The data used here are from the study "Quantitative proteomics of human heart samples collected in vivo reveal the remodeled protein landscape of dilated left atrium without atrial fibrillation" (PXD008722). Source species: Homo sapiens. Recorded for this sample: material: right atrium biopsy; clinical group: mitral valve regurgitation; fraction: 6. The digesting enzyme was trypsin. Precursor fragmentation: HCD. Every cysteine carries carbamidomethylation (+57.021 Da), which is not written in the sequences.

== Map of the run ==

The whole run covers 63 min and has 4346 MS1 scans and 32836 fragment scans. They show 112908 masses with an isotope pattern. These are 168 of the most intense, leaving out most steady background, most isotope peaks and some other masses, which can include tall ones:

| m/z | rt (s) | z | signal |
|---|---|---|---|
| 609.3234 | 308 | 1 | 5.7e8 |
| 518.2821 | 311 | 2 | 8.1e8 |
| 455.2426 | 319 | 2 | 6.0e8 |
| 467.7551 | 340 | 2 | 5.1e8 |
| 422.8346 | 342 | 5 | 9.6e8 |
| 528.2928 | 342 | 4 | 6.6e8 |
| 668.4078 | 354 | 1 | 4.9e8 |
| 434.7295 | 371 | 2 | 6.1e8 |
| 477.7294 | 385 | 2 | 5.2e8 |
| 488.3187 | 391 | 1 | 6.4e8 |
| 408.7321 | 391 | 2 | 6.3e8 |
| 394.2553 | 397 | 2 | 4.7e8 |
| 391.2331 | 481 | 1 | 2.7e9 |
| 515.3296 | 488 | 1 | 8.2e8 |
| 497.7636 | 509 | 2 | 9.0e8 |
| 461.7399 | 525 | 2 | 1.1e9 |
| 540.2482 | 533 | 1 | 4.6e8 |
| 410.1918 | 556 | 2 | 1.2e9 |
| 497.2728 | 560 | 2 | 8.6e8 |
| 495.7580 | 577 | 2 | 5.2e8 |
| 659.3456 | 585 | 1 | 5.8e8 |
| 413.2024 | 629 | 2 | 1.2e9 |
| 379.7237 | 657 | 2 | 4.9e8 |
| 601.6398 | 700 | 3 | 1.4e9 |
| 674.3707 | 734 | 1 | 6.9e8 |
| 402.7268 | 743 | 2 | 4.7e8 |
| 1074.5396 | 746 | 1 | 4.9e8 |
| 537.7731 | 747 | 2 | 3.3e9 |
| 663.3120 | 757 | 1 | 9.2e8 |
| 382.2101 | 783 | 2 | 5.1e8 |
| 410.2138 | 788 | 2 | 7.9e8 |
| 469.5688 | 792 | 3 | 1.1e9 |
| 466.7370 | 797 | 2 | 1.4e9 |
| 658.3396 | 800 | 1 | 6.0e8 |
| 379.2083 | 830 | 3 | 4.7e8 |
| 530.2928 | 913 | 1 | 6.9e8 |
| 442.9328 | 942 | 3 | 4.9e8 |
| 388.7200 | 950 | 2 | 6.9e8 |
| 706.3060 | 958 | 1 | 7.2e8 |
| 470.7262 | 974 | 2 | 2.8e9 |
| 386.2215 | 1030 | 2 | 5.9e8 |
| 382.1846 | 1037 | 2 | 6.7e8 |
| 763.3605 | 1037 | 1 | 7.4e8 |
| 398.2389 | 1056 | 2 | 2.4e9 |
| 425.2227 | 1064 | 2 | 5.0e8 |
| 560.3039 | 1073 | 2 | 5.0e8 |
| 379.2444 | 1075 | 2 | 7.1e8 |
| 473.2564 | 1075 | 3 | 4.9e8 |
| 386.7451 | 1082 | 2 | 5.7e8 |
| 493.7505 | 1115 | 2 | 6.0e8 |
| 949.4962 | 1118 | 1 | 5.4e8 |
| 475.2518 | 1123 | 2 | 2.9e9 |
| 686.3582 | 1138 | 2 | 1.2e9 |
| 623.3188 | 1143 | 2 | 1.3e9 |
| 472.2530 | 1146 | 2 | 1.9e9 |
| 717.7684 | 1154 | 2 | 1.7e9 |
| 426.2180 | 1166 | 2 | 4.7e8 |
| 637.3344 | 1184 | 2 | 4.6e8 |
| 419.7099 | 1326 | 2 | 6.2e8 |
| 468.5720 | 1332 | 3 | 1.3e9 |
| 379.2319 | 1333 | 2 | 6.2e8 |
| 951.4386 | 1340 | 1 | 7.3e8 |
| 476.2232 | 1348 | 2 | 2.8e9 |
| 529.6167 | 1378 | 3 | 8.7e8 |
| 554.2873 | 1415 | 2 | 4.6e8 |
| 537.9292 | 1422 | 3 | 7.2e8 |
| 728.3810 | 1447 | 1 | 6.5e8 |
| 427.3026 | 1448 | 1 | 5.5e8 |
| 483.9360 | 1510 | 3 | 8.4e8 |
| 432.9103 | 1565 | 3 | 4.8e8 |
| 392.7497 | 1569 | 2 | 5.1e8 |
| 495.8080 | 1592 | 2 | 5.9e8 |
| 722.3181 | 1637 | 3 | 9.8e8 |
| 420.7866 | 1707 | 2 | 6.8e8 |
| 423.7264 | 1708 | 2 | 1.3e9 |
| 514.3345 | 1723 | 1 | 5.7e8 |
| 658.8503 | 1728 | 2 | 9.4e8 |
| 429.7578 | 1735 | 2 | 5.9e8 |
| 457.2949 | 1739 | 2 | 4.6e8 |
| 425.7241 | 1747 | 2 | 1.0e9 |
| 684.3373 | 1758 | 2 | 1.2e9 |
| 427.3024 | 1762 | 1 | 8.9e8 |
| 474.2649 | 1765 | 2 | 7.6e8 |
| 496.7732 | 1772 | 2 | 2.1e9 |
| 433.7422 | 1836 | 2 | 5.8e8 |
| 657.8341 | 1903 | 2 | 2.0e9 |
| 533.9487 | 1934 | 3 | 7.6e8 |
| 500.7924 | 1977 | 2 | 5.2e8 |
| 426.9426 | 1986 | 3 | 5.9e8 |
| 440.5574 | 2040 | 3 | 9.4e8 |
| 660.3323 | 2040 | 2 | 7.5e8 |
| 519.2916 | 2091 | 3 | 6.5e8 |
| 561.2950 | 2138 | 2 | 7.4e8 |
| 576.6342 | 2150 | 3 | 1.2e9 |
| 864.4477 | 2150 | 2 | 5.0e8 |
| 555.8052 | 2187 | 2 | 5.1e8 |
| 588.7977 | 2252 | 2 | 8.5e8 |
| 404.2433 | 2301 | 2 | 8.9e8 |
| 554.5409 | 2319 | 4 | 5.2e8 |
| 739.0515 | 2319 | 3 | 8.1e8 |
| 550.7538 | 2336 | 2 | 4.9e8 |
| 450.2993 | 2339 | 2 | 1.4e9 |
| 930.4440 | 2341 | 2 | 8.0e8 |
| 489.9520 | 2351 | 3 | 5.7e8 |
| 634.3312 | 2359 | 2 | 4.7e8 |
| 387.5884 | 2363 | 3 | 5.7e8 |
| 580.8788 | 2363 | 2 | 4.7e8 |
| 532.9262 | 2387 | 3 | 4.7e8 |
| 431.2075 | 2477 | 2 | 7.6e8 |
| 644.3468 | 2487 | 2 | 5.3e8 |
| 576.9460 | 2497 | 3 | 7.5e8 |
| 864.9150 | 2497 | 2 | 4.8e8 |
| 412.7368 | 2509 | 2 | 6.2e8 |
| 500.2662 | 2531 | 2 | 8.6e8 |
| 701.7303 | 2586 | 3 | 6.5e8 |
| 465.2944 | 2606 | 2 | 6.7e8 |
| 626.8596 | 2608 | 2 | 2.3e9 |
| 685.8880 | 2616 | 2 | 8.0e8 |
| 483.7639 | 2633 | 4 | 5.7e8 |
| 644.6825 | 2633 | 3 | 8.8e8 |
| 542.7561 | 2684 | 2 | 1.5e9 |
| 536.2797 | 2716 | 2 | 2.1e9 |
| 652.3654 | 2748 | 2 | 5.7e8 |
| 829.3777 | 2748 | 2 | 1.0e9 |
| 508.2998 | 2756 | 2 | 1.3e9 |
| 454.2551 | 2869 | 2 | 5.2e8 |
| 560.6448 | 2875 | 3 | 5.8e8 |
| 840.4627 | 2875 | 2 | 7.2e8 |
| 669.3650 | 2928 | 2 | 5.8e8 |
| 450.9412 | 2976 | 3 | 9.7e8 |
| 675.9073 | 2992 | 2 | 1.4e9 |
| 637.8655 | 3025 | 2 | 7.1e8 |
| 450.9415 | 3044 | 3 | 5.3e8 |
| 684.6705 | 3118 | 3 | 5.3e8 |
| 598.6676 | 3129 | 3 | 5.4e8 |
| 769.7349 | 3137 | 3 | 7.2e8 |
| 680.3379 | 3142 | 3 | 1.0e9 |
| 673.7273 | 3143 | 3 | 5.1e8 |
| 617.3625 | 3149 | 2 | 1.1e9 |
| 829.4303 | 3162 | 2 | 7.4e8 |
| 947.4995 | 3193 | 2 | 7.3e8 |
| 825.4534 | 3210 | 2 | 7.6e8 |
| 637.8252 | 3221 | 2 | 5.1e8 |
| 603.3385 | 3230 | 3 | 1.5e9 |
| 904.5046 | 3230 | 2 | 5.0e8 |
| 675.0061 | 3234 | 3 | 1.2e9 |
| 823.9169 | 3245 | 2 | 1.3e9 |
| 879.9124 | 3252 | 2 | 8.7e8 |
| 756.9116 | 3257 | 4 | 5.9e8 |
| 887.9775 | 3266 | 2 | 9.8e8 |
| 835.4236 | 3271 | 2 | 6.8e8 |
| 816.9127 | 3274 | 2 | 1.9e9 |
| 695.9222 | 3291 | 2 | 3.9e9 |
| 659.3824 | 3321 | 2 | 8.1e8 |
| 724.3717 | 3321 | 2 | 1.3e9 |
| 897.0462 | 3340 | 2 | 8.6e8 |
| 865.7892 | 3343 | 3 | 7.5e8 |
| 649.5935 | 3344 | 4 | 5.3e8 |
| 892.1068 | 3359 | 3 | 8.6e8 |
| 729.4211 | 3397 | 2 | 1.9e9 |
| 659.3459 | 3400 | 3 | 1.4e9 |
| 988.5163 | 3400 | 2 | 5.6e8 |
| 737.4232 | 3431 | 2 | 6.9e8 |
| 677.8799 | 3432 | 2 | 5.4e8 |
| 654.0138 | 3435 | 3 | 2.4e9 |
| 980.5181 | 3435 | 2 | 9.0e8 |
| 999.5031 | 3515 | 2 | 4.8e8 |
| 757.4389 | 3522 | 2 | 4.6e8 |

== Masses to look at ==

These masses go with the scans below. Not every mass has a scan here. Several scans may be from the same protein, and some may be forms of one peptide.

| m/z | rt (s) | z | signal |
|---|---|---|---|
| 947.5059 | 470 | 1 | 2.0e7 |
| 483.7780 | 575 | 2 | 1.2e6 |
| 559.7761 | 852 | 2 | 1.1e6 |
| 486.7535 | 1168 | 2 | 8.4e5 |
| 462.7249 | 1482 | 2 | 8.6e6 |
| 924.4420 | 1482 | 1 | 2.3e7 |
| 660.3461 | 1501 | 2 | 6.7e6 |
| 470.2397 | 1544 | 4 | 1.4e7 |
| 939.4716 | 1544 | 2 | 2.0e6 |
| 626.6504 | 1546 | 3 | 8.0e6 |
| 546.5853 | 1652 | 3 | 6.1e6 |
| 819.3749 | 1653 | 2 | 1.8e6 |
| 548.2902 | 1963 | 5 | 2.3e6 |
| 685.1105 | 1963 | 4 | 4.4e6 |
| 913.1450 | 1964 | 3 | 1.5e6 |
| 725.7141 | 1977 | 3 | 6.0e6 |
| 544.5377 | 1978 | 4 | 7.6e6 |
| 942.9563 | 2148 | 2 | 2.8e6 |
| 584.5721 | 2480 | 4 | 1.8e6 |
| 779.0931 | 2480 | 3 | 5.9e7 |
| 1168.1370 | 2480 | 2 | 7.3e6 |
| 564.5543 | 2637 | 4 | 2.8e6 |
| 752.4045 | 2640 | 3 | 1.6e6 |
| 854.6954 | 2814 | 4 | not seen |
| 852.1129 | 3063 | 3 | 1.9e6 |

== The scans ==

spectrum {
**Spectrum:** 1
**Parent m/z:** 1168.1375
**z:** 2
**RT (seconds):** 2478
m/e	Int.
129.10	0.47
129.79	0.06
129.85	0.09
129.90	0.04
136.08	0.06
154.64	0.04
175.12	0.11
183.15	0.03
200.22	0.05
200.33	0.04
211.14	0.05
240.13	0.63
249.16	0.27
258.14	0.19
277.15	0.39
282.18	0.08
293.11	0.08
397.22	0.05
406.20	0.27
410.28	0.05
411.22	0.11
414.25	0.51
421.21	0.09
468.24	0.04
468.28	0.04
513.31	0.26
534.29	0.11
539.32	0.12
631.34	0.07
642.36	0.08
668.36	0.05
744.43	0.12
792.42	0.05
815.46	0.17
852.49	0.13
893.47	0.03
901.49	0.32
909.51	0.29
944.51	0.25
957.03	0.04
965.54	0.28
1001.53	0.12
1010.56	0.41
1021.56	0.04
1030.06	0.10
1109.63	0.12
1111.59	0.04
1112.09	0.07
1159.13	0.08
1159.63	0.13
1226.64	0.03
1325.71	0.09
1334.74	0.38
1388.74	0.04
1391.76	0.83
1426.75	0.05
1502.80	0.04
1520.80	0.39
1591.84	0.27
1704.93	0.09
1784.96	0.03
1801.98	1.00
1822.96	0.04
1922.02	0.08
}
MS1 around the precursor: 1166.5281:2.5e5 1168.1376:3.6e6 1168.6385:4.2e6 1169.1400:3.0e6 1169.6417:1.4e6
Putative peptide: IYEKPLAEGPQVTGPIEVPAAR, probability 0.99
Source protein: Cysteine-rich protein 2 (CRIP2, P52943)
Fragment ions: [(175.12, "y1"), (414.25, "y4"), (513.31, "y5"), (642.36, "y6"), (852.49, "y8"), (909.51, "y9"), (1010.56, "y10"), (1109.63, "y11"), (1334.74, "y13"), (1391.76, "y14"), (1520.80, "y15"), (1591.84, "y16"), (1704.93, "y17"), (1801.98, "y18"), (901.49, "y18 2+"), (965.54, "y19 2+"), (1030.06, "y20 2+"), (1111.59, "y21 2+"), (277.15, "b2"), (406.20, "b3"), (534.29, "b4"), (631.34, "b5"), (744.43, "b6"), (815.46, "b7"), (944.51, "b8"), (1001.53, "b9"), (1226.64, "b11"), (1325.71, "b12"), (1426.75, "b13"), (1822.96, "b17"), (1922.02, "b18"), (397.22, "y4-NH3"), (1502.80, "y15-H2O"), (1784.96, "y18-NH3"), (957.03, "y19-NH3 2+"), (249.16, "a2"), (1159.13, "parent-H2O 2+"), (1159.63, "parent-NH3 2+"), (183.15, "internal PL-CO"), (211.14, "internal PL"), (240.13, "internal PAA"), (258.14, "internal EK"), (282.18, "internal PLA"), (293.11, "internal YE"), (410.28, "internal KPLA"), (411.22, "internal PLAE"), (421.21, "internal YEK"), (468.24, "internal PLAEG"), (468.28, "internal EKPL"), (136.08, "imm Y"), (1112.09, "y21 2+ 13C")]

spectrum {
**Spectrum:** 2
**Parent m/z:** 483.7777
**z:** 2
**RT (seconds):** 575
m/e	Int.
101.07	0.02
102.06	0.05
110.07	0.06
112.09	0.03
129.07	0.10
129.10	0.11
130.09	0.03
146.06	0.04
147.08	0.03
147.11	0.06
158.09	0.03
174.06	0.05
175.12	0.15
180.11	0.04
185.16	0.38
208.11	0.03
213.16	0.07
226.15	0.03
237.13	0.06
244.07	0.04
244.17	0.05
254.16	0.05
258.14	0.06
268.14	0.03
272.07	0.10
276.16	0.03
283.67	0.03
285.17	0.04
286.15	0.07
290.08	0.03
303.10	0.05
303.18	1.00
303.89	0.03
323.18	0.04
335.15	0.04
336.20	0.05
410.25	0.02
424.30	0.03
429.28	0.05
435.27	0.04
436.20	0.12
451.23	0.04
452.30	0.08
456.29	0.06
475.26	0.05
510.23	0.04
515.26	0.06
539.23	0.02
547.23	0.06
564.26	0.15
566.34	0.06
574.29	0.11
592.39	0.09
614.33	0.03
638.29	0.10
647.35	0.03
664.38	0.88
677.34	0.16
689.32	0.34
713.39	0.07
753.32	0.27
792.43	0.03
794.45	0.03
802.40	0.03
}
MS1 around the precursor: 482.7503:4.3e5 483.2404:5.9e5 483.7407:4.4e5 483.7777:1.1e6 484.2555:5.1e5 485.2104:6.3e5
Putative peptide: PRVVPDQR, probability 0.99
Source protein: Core-binding factor subunit beta (CBFB, Q13951)
Fragment ions: [(175.12, "y1"), (303.18, "y2"), (515.26, "y4"), (614.33, "y5"), (713.39, "y6"), (254.16, "b2"), (452.30, "b4"), (664.38, "b6"), (792.43, "b7"), (158.09, "y1-NH3"), (285.17, "y2-H2O"), (286.15, "y2-NH3"), (237.13, "b2-NH3"), (336.20, "b3-NH3"), (435.27, "b4-NH3"), (647.35, "b6-NH3"), (424.30, "a4"), (475.26, "parent-NH3 2+"), (101.07, "imm Q"), (112.09, "imm R-NH3")]

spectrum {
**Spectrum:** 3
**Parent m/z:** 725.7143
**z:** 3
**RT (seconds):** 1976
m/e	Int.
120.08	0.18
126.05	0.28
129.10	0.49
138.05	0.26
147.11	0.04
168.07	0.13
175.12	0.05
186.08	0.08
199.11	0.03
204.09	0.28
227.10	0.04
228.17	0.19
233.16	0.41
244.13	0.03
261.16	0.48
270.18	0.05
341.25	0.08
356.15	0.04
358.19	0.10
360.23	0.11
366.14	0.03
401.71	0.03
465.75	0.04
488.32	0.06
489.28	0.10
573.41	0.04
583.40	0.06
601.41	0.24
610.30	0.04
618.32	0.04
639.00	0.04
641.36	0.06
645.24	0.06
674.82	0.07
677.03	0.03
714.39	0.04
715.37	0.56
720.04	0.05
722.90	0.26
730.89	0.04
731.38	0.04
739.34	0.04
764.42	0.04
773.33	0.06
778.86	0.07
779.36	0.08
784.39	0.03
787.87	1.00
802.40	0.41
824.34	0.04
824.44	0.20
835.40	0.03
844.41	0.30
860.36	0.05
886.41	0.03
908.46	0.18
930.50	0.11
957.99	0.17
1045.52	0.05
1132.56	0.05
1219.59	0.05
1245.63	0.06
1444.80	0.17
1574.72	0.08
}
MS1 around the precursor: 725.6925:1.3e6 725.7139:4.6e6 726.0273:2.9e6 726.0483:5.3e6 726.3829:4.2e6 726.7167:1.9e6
Putative peptide: FLVKIPEESSDKSPETVNR, probability 0.99
Source protein: Muscular LMNA-interacting protein (MLIP, Q5VWP3)
Fragment ions: [(175.12, "y1"), (489.28, "y4"), (618.32, "y5"), (715.37, "y6"), (358.19, "y6 2+"), (802.40, "y7"), (401.71, "y7 2+"), (930.50, "y8"), (465.75, "y8 2+"), (1045.52, "y9"), (1132.56, "y10"), (1219.59, "y11"), (610.30, "y11 2+"), (674.82, "y12 2+"), (739.34, "y13 2+"), (1574.72, "y14"), (787.87, "y14 2+"), (844.41, "y15 2+"), (908.46, "y16 2+"), (957.99, "y17 2+"), (639.00, "y17 3+"), (261.16, "b2"), (360.23, "b3"), (488.32, "b4"), (601.41, "b5"), (1245.63, "b11"), (730.89, "b13 2+"), (784.39, "y7-H2O"), (778.86, "y14-H2O 2+"), (835.40, "y15-H2O 2+"), (583.40, "b5-H2O"), (233.16, "a2"), (573.41, "a5"), (720.04, "parent-NH3 3+"), (199.11, "internal PE-CO"), (227.10, "internal PE"), (228.17, "internal VK"), (244.13, "internal DK"), (341.25, "internal LVK"), (356.15, "internal PEE"), (645.24, "internal PEESSD"), (120.08, "imm F"), (731.38, "b13 2+ 13C"), (779.36, "y14-H2O 2+ 13C")]

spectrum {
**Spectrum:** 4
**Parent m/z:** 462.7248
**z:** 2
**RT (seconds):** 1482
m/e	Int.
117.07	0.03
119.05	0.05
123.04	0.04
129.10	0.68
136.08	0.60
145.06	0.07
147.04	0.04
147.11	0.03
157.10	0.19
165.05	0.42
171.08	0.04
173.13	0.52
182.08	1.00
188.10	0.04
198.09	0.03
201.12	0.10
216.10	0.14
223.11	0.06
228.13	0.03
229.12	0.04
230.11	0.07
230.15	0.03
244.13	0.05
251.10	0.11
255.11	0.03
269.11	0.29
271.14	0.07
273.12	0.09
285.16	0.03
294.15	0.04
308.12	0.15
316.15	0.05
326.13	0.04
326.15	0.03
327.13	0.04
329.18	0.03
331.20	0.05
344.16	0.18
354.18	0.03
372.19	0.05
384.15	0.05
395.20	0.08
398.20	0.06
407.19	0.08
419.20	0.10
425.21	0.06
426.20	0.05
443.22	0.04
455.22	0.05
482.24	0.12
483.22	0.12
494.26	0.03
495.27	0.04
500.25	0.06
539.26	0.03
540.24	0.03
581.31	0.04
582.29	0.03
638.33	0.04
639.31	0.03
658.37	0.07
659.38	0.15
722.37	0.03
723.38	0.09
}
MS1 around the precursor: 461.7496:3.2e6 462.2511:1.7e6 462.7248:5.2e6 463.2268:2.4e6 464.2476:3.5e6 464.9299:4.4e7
Putative peptide: GVNTGAVGSY, probability 0.99
Source protein: Cysteine-rich protein 2 (CRIP2, P52943)
Fragment ions: [(182.08, "y1"), (269.11, "y2"), (326.13, "y3"), (157.10, "b2"), (271.14, "b3"), (372.19, "b4"), (500.25, "b6"), (251.10, "y2-H2O"), (308.12, "y3-H2O"), (407.19, "y4-H2O"), (354.18, "b4-H2O"), (482.24, "b6-H2O"), (483.22, "b6-NH3"), (581.31, "b7-H2O"), (582.29, "b7-NH3"), (638.33, "b8-H2O"), (639.31, "b8-NH3"), (129.10, "a2"), (117.07, "internal GS-CO"), (145.06, "internal GS"), (188.10, "internal NT-CO"), (198.09, "internal NT-H2O"), (216.10, "internal NT"), (228.13, "internal GAV"), (230.11, "internal TGA"), (244.13, "internal VGS"), (255.11, "internal NTG-H2O"), (273.12, "internal NTG"), (285.16, "internal GAVG"), (329.18, "internal TGAV"), (344.16, "internal NTGA"), (136.08, "imm Y")]

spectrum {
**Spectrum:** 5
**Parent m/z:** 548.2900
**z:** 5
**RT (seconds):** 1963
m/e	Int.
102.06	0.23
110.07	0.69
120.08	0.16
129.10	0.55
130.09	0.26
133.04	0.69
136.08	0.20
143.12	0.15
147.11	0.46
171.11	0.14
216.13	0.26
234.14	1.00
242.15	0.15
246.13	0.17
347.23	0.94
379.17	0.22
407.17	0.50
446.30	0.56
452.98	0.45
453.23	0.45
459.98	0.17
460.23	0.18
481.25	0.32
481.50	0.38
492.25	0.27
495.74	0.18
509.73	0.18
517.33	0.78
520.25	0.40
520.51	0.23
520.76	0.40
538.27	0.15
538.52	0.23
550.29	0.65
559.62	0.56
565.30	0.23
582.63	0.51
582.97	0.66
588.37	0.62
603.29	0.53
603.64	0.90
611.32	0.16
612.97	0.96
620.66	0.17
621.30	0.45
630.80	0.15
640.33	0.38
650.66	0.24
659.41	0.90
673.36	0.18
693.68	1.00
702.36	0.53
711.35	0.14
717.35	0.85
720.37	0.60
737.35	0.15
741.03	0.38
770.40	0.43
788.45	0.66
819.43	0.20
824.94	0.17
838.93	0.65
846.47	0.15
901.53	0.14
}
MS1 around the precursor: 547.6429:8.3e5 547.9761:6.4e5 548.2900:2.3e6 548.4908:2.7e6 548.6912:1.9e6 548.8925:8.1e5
Putative peptide: (-17.03)-QGTHITVVSHSRPVGHCLEAAAVLSK, probability 0.99
Source protein: Pyruvate dehydrogenase E1 component subunit beta, mitochondrial (PDHB, P11177)
Fragment ions: [(147.11, "y1"), (234.14, "y2"), (347.23, "y3"), (446.30, "y4"), (517.33, "y5"), (588.37, "y6"), (659.41, "y7"), (788.45, "y8"), (901.53, "y9"), (611.32, "y17 3+"), (640.33, "y18 3+"), (673.36, "y19 3+"), (407.17, "b4"), (520.25, "b5"), (621.30, "b6"), (720.37, "b7"), (819.43, "b8"), (770.40, "b15 2+"), (838.93, "b16 2+"), (559.62, "b16 3+"), (612.97, "b17 3+"), (650.66, "b18 3+"), (693.68, "b19 3+"), (717.35, "b20 3+"), (741.03, "b21 3+"), (129.10, "y1-H2O"), (130.09, "y1-NH3"), (216.13, "y2-H2O"), (603.29, "b6-H2O"), (702.36, "b7-H2O"), (379.17, "a4"), (492.25, "a5"), (143.12, "internal AV-CO"), (171.11, "internal AV"), (242.15, "internal AAV"), (102.06, "imm E"), (110.07, "imm H"), (133.04, "imm C(cam)")]

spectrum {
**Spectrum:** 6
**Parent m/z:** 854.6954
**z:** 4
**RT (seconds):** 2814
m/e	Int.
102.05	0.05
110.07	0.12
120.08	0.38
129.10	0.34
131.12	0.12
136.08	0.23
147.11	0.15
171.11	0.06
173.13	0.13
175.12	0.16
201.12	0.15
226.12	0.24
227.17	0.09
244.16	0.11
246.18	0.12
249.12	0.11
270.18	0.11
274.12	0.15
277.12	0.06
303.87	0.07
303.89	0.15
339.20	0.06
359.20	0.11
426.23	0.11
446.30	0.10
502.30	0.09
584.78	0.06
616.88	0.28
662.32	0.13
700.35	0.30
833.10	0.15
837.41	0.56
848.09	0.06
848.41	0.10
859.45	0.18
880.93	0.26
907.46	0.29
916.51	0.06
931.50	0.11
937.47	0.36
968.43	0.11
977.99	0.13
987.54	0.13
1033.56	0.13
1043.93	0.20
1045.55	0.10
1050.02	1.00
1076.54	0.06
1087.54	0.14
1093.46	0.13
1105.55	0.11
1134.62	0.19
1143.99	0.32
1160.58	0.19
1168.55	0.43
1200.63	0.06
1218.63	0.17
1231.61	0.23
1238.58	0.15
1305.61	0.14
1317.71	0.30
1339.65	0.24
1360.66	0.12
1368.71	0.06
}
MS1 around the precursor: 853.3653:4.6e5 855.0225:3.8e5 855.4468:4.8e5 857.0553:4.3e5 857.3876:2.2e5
Putative peptide: SSSLPHANLPTLVPQLSPSALHPHCGSGTLPSR, probability 0.90
Source protein: Muscular LMNA-interacting protein (MLIP, Q5VWP3)
Fragment ions: [(175.12, "y1"), (359.20, "y3"), (1168.55, "y11"), (584.78, "y11 2+"), (1305.61, "y12"), (837.41, "y16 2+"), (880.93, "y17 2+"), (937.47, "y18 2+"), (1050.02, "y20 2+"), (700.35, "y20 3+"), (1368.71, "y26 2+"), (907.46, "b9"), (1105.55, "b11"), (1218.63, "b12"), (1317.71, "b13"), (662.32, "b7-H2O"), (1087.54, "b11-H2O"), (1200.63, "b12-H2O"), (173.13, "internal SL-CO"), (201.12, "internal SL"), (226.12, "internal PQ"), (339.20, "internal PQL"), (426.23, "internal NLPT"), (110.07, "imm H")]

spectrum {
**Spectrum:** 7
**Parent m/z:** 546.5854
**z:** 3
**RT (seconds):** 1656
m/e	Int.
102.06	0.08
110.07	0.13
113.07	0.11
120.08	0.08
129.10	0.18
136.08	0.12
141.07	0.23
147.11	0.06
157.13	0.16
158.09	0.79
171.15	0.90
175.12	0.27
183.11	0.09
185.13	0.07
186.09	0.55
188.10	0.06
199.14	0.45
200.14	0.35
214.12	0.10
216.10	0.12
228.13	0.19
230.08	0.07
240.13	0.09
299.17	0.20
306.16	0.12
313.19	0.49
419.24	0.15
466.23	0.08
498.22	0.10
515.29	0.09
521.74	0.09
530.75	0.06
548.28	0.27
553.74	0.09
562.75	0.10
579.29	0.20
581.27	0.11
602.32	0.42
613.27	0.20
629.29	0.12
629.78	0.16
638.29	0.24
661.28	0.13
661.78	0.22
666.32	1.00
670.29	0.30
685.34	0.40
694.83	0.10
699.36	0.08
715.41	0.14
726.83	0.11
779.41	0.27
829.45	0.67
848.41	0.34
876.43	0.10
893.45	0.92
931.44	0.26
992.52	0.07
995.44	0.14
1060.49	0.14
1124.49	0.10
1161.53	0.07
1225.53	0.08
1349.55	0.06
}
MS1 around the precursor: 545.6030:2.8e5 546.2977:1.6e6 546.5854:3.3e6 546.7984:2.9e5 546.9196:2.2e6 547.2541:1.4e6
Putative peptide: NAINTEM(+15.99)YHEIMR, probability 0.99
Source protein: Enoyl-CoA delta isomerase 2 (ECI2, O75521)
Fragment ions: [(175.12, "y1"), (306.16, "y2"), (419.24, "y3"), (548.28, "y4"), (685.34, "y5"), (848.41, "y6"), (995.44, "y7"), (498.22, "y7 2+"), (1124.49, "y8"), (562.75, "y8 2+"), (1225.53, "y9"), (613.27, "y9 2+"), (670.29, "y10 2+"), (726.83, "y11 2+"), (186.09, "b2"), (299.17, "b3"), (931.44, "y7-CH4SO"), (466.23, "y7-CH4SO 2+"), (1060.49, "y8-CH4SO"), (530.75, "y8-CH4SO 2+"), (553.74, "y8-H2O 2+"), (1161.53, "y9-CH4SO"), (581.27, "y9-CH4SO 2+"), (638.29, "y10-CH4SO 2+"), (661.28, "y10-H2O 2+"), (661.78, "y10-NH3 2+"), (694.83, "y11-CH4SO 2+"), (158.09, "a2"), (102.06, "imm E"), (110.07, "imm H"), (136.08, "imm Y")]

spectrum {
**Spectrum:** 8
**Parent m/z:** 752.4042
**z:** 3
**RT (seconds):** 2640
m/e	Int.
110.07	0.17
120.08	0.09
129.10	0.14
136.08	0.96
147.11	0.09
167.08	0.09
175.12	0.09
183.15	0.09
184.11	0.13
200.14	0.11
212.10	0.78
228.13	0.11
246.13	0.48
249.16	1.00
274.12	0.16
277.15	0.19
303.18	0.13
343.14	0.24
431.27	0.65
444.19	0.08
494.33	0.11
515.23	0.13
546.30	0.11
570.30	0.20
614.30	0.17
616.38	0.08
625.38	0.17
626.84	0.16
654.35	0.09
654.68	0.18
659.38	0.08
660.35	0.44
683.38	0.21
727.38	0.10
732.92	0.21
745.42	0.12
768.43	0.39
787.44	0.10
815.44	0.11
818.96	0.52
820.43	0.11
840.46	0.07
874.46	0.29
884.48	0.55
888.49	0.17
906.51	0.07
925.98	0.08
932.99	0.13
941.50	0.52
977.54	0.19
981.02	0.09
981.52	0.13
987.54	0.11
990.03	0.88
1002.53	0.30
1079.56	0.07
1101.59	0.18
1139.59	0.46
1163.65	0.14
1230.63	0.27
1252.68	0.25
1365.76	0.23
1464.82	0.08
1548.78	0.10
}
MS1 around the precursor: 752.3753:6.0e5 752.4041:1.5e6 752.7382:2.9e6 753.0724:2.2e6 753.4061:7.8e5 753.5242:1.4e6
Putative peptide: LYPNMTAVLLHNTQLDQRK, probability 0.99
Source protein: Polyribonucleotide nucleotidyltransferase 1, mitochondrial (PNPT1, Q8TCS8)
Fragment ions: [(147.11, "y1"), (431.27, "y3"), (546.30, "y4"), (659.38, "y5"), (787.44, "y6"), (888.49, "y7"), (1002.53, "y8"), (1139.59, "y9"), (570.30, "y9 2+"), (1252.68, "y10"), (626.84, "y10 2+"), (1365.76, "y11"), (683.38, "y11 2+"), (1464.82, "y12"), (732.92, "y12 2+"), (768.43, "y13 2+"), (818.96, "y14 2+"), (884.48, "y15 2+"), (941.50, "y16 2+"), (990.03, "y17 2+"), (660.35, "y17 3+"), (277.15, "b2"), (129.10, "y1-H2O"), (932.99, "y16-NH3 2+"), (981.02, "y17-H2O 2+"), (981.52, "y17-NH3 2+"), (249.16, "a2"), (184.11, "internal PN-CO"), (212.10, "internal PN"), (343.14, "internal PNM"), (444.19, "internal PNMT"), (515.23, "internal PNMTA"), (614.30, "internal PNMTAV"), (110.07, "imm H"), (136.08, "imm Y")]

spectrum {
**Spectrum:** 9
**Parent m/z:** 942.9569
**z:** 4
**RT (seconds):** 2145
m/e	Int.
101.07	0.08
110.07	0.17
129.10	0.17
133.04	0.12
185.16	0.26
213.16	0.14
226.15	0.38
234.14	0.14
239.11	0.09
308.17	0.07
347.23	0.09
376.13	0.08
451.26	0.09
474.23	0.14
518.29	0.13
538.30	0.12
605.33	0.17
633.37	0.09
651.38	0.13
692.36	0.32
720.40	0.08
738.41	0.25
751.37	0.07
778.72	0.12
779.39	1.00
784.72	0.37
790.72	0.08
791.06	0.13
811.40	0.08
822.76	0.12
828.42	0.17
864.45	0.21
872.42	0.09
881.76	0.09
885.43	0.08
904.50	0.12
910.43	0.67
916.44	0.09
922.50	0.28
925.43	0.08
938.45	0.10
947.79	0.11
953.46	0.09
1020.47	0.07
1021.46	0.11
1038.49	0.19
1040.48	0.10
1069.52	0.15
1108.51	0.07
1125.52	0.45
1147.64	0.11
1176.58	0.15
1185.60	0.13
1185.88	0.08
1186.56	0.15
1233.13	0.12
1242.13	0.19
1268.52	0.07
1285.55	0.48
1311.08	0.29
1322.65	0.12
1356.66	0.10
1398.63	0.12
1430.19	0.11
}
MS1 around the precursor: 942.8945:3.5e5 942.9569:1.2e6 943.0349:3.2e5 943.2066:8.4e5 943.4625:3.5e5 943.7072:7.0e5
Putative peptide: IVTHSLSPSPKPFTSSFHGSSSTICSQMSSSGNLSK picked at isotope +1, probability 0.99
Source protein: Muscular LMNA-interacting protein (MLIP, Q5VWP3)
Fragment ions: [(234.14, "y2"), (347.23, "y3"), (518.29, "y5"), (605.33, "y6"), (692.36, "y7"), (779.39, "y8"), (910.43, "y9"), (1038.49, "y10"), (1125.52, "y11"), (1285.55, "y12"), (1398.63, "y13"), (1311.08, "y25 2+"), (1185.88, "y34 3+"), (213.16, "b2"), (451.26, "b4"), (538.30, "b5"), (651.38, "b6"), (738.41, "b7"), (922.50, "b9"), (1147.64, "b11"), (1185.60, "b23 2+"), (790.72, "b23 3+"), (1242.13, "b24 2+"), (828.42, "b24 3+"), (881.76, "b25 3+"), (953.46, "b27 3+"), (129.10, "y1-H2O"), (1020.47, "y10-H2O"), (1021.46, "y10-NH3"), (1108.51, "y11-NH3"), (1268.52, "y12-NH3"), (633.37, "b6-H2O"), (720.40, "b7-H2O"), (904.50, "b9-H2O"), (1176.58, "b23-H2O 2+"), (1233.13, "b24-H2O 2+"), (1356.66, "b26-H2O 2+"), (185.16, "a2"), (938.45, "parent-NH3 4+"), (226.15, "internal PK"), (239.11, "internal TH"), (376.13, "internal CSQ"), (101.07, "imm Q"), (110.07, "imm H"), (133.04, "imm C(cam)"), (791.06, "b23 3+ 13C")]

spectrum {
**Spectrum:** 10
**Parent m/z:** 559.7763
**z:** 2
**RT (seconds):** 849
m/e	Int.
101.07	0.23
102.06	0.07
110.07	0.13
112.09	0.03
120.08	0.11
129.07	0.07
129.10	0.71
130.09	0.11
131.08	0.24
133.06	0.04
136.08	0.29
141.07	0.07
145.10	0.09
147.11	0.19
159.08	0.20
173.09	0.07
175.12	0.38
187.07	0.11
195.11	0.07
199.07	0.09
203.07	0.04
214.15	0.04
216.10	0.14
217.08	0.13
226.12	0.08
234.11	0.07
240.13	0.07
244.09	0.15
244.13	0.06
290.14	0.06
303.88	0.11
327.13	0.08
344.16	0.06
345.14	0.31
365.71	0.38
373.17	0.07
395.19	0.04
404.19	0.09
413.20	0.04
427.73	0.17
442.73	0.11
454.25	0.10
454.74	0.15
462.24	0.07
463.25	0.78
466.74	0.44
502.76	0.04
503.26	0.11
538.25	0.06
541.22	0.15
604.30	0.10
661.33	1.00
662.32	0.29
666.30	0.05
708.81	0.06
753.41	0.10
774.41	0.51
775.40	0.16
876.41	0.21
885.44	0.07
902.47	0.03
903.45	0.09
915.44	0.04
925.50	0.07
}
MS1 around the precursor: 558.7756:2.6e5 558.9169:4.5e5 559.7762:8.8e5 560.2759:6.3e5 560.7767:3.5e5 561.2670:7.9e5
Putative peptide: TN(+0.98)QIGTVNDR, probability 0.80; or TNQ(+0.98)IGTVNDR, probability 0.20
These differ only in where the modification sits.
Source protein: IST1 homolog (IST1, P53990)
Fragment ions, assuming the first: [(175.12, "y1"), (290.14, "y2"), (404.19, "y3"), (503.26, "y4"), (604.30, "y5"), (661.33, "y6"), (774.41, "y7"), (902.47, "y8"), (217.08, "b2"), (345.14, "b3"), (885.44, "y8-NH3"), (442.73, "y8-H2O 2+"), (199.07, "b2-H2O"), (327.13, "b3-H2O"), (101.07, "imm Q"), (112.09, "imm R-NH3")]

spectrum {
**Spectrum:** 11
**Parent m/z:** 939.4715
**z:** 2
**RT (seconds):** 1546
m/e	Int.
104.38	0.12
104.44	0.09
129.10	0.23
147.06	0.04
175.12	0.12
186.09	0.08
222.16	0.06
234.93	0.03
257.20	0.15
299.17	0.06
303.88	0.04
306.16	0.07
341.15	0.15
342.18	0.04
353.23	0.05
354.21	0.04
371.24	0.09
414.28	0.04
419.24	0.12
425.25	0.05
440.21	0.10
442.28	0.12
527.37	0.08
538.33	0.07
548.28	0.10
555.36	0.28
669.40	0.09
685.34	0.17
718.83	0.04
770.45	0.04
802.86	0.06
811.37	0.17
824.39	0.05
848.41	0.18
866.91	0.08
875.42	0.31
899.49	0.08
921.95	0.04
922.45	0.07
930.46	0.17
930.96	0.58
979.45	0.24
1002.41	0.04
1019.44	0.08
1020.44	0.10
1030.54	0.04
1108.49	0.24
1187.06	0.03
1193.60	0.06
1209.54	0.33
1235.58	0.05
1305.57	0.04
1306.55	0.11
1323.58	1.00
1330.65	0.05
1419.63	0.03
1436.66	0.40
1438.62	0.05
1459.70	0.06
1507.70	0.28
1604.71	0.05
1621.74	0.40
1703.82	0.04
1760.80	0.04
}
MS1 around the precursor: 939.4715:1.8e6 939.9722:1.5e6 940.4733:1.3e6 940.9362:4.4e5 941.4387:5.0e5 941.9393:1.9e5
Against scan 7, this peptide measures about 240.19 Da heavier. Shared peaks include scan 7's y1, y2, y3, y4, y5 and y6.
Putative peptide: KKNAINTEMYHEIMR, probability 0.99
Source protein: Enoyl-CoA delta isomerase 2 (ECI2, O75521)
Fragment ions: [(175.12, "y1"), (306.16, "y2"), (419.24, "y3"), (548.28, "y4"), (685.34, "y5"), (848.41, "y6"), (979.45, "y7"), (1108.49, "y8"), (1209.54, "y9"), (1323.58, "y10"), (1436.66, "y11"), (718.83, "y11 2+"), (1507.70, "y12"), (1621.74, "y13"), (811.37, "y13 2+"), (875.42, "y14 2+"), (257.20, "b2"), (371.24, "b3"), (442.28, "b4"), (555.36, "b5"), (669.40, "b6"), (770.45, "b7"), (899.49, "b8"), (1030.54, "b9"), (1193.60, "b10"), (1330.65, "b11"), (1459.70, "b12"), (1703.82, "b14"), (1305.57, "y10-H2O"), (1306.55, "y10-NH3"), (1419.63, "y11-NH3"), (1604.71, "y13-NH3"), (802.86, "y13-NH3 2+"), (866.91, "y14-NH3 2+"), (353.23, "b3-H2O"), (354.21, "b3-NH3"), (425.25, "b4-NH3"), (538.33, "b5-NH3"), (414.28, "a4"), (527.37, "a5"), (930.46, "parent-H2O 2+"), (930.96, "parent-NH3 2+"), (186.09, "internal NA"), (299.17, "internal NAI")]

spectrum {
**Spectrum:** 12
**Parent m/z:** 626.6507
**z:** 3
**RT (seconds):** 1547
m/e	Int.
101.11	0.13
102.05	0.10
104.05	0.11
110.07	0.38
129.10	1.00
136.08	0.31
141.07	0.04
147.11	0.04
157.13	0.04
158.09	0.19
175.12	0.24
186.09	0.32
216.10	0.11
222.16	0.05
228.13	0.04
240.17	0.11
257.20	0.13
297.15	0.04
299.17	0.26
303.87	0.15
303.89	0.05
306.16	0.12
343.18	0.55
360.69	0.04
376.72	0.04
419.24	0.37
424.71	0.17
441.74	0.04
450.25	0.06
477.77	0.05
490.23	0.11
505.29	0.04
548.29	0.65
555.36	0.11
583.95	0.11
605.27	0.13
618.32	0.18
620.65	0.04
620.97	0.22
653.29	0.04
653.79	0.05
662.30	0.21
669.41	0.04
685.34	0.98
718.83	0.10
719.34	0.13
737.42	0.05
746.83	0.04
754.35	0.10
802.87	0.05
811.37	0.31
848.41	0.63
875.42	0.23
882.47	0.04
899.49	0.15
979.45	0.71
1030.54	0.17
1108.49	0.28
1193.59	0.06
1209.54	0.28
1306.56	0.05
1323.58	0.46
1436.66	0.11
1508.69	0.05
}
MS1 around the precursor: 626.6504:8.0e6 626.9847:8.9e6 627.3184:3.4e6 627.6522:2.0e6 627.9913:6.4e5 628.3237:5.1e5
The same neutral mass as scan 11, at another charge and at about the same time. Recurring here: that scan's y7, y8, y9, y10, y11, y11 2+, y13 2+ and y14 2+.
Putative peptide: KKNAINTEMYHEIMR, probability 0.99
Source protein: Enoyl-CoA delta isomerase 2 (ECI2, O75521)
Fragment ions: [(175.12, "y1"), (306.16, "y2"), (419.24, "y3"), (548.29, "y4"), (685.34, "y5"), (343.18, "y5 2+"), (848.41, "y6"), (424.71, "y6 2+"), (979.45, "y7"), (490.23, "y7 2+"), (1108.49, "y8"), (1209.54, "y9"), (605.27, "y9 2+"), (1323.58, "y10"), (662.30, "y10 2+"), (1436.66, "y11"), (718.83, "y11 2+"), (754.35, "y12 2+"), (811.37, "y13 2+"), (875.42, "y14 2+"), (583.95, "y14 3+"), (257.20, "b2"), (129.10, "b2 2+"), (555.36, "b5"), (669.41, "b6"), (899.49, "b8"), (450.25, "b8 2+"), (1030.54, "b9"), (1193.59, "b10"), (158.09, "y1-NH3"), (1306.56, "y10-NH3"), (653.29, "y10-H2O 2+"), (653.79, "y10-NH3 2+"), (802.87, "y13-NH3 2+"), (240.17, "b2-NH3"), (376.72, "b7-H2O 2+"), (882.47, "b8-NH3"), (441.74, "b8-NH3 2+"), (101.11, "a1"), (620.65, "parent-H2O 3+"), (620.97, "parent-NH3 3+"), (186.09, "internal NA"), (216.10, "internal NT"), (228.13, "internal IN"), (299.17, "internal NAI"), (102.05, "imm E"), (104.05, "imm M"), (110.07, "imm H"), (136.08, "imm Y"), (719.34, "y11 2+ 13C")]

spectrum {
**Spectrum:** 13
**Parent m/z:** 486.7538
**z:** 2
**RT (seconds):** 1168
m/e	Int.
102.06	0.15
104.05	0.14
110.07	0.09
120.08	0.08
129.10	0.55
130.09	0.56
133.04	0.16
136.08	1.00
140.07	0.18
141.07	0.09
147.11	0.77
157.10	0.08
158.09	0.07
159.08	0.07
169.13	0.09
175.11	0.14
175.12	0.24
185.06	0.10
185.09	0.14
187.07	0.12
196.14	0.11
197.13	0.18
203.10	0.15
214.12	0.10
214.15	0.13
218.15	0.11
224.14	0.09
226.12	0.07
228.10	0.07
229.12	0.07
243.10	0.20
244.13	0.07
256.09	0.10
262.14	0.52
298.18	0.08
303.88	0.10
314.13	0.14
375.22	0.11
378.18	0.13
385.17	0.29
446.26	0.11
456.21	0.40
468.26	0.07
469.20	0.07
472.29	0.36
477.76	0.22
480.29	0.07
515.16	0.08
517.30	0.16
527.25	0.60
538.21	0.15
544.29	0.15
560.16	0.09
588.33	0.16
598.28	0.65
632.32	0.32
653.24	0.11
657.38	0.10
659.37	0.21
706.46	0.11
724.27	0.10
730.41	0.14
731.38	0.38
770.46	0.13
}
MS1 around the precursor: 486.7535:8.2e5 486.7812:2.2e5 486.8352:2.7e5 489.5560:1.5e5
Putative peptide: SPELQAEAK, probability 0.45; or SPEAATP(+15.99)VGK, probability 0.15
Different peptides fit this precursor.
Source protein: Apolipoprotein A-II (APOA2, P02652), if the peptide is right
Fragment ions, assuming the first: [(147.11, "y1"), (218.15, "y2"), (659.37, "y6"), (185.09, "b2"), (314.13, "b3"), (129.10, "y1-H2O"), (130.09, "y1-NH3"), (157.10, "a2"), (102.06, "imm E")]

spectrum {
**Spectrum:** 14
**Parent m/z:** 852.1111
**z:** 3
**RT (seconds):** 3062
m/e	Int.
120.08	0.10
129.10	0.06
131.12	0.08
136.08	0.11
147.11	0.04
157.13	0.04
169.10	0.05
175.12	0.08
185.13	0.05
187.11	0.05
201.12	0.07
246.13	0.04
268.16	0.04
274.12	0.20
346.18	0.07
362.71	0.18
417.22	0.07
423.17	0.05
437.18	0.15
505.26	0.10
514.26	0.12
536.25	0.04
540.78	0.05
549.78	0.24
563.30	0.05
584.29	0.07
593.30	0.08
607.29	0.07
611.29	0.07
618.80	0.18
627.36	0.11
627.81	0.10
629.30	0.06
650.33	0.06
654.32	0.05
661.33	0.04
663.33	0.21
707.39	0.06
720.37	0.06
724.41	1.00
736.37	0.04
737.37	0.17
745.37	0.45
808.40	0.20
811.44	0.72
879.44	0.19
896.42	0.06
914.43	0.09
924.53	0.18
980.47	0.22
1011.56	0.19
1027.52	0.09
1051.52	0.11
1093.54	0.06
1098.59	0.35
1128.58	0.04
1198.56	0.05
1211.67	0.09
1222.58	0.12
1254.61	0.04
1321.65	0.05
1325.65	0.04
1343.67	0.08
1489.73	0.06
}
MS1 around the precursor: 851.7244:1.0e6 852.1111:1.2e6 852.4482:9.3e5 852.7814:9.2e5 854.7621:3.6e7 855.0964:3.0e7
Putative peptide: NIHTYPSTLASSALSSLSPPINQR, probability 0.99
Source protein: Muscular LMNA-interacting protein (MLIP, Q5VWP3)
Fragment ions: [(175.12, "y1"), (417.22, "y3"), (627.36, "y5"), (724.41, "y6"), (362.71, "y6 2+"), (811.44, "y7"), (924.53, "y8"), (1011.56, "y9"), (1098.59, "y10"), (1211.67, "y11"), (629.30, "b5"), (914.43, "b8"), (1027.52, "b9"), (514.26, "b9 2+"), (549.78, "b10 2+"), (593.30, "b11 2+"), (1343.67, "b13"), (707.39, "y6-NH3"), (611.29, "b5-H2O"), (896.42, "b8-H2O"), (505.26, "b9-H2O 2+"), (540.78, "b10-H2O 2+"), (584.29, "b11-H2O 2+"), (1254.61, "b12-H2O"), (627.81, "b12-H2O 2+"), (1325.65, "b13-H2O"), (663.33, "b13-H2O 2+"), (720.37, "b14-NH3 2+"), (157.13, "internal LA-CO"), (185.13, "internal LA"), (201.12, "internal LS"), (136.08, "imm Y")]

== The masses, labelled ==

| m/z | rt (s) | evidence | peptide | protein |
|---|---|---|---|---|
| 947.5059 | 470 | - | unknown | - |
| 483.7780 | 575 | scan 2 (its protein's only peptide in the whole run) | PRVVPDQR | CBFB (rests on one peptide) |
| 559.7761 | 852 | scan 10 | TN(+0.98)QIGTVNDR (site uncertain) | IST1 |
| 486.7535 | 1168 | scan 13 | SPELQAEAK (only a guess) | APOA2, if the peptide is right |
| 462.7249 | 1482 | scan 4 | GVNTGAVGSY | CRIP2 |
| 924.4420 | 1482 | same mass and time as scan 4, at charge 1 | GVNTGAVGSY | CRIP2 |
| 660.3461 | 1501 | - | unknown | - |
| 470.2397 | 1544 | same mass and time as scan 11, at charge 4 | KKNAINTEMYHEIMR | ECI2 |
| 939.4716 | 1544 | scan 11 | KKNAINTEMYHEIMR | ECI2 |
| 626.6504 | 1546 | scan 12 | KKNAINTEMYHEIMR | ECI2 |
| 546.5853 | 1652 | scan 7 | NAINTEM(+15.99)YHEIMR | ECI2 |
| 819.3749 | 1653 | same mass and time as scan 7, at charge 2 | NAINTEM(+15.99)YHEIMR | ECI2 |
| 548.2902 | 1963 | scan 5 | (-17.03)-QGTHITVVSHSRPVGHCLEAAAVLSK | PDHB |
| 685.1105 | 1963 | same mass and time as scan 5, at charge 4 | (-17.03)-QGTHITVVSHSRPVGHCLEAAAVLSK | PDHB |
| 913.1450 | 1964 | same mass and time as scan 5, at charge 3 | (-17.03)-QGTHITVVSHSRPVGHCLEAAAVLSK | PDHB |
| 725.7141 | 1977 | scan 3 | FLVKIPEESSDKSPETVNR | MLIP |
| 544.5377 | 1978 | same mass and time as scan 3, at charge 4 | FLVKIPEESSDKSPETVNR | MLIP |
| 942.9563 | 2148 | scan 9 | IVTHSLSPSPKPFTSSFHGSSSTICSQMSSSGNLSK picked at isotope +1 | MLIP |
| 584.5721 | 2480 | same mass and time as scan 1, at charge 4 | IYEKPLAEGPQVTGPIEVPAAR | CRIP2 |
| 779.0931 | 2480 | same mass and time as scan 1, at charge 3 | IYEKPLAEGPQVTGPIEVPAAR | CRIP2 |
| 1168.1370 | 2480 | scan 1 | IYEKPLAEGPQVTGPIEVPAAR | CRIP2 |
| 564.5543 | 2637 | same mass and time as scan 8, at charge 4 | LYPNMTAVLLHNTQLDQRK | PNPT1 |
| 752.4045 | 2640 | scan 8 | LYPNMTAVLLHNTQLDQRK | PNPT1 |
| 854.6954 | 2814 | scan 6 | SSSLPHANLPTLVPQLSPSALHPHCGSGTLPSR | MLIP |
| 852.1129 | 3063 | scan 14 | NIHTYPSTLASSALSSLSPPINQR | MLIP |

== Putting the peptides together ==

- Scans 1 and 4: 2 peptides of Cysteine-rich protein 2 (CRIP2, P52943). These scans cover residues 76-97 and 187-196 of its 208 residues.
- Scans 3, 6, 9 and 14: 4 peptides of Muscular LMNA-interacting protein (MLIP, Q5VWP3). These scans cover residues 66-84, 368-403, 578-601 and 659-691 of its 993 residues.
- Scans 7, 11 and 12: 2 peptides of Enoyl-CoA delta isomerase 2 (ECI2, O75521). These scans cover residues 160-174 of its 394 residues.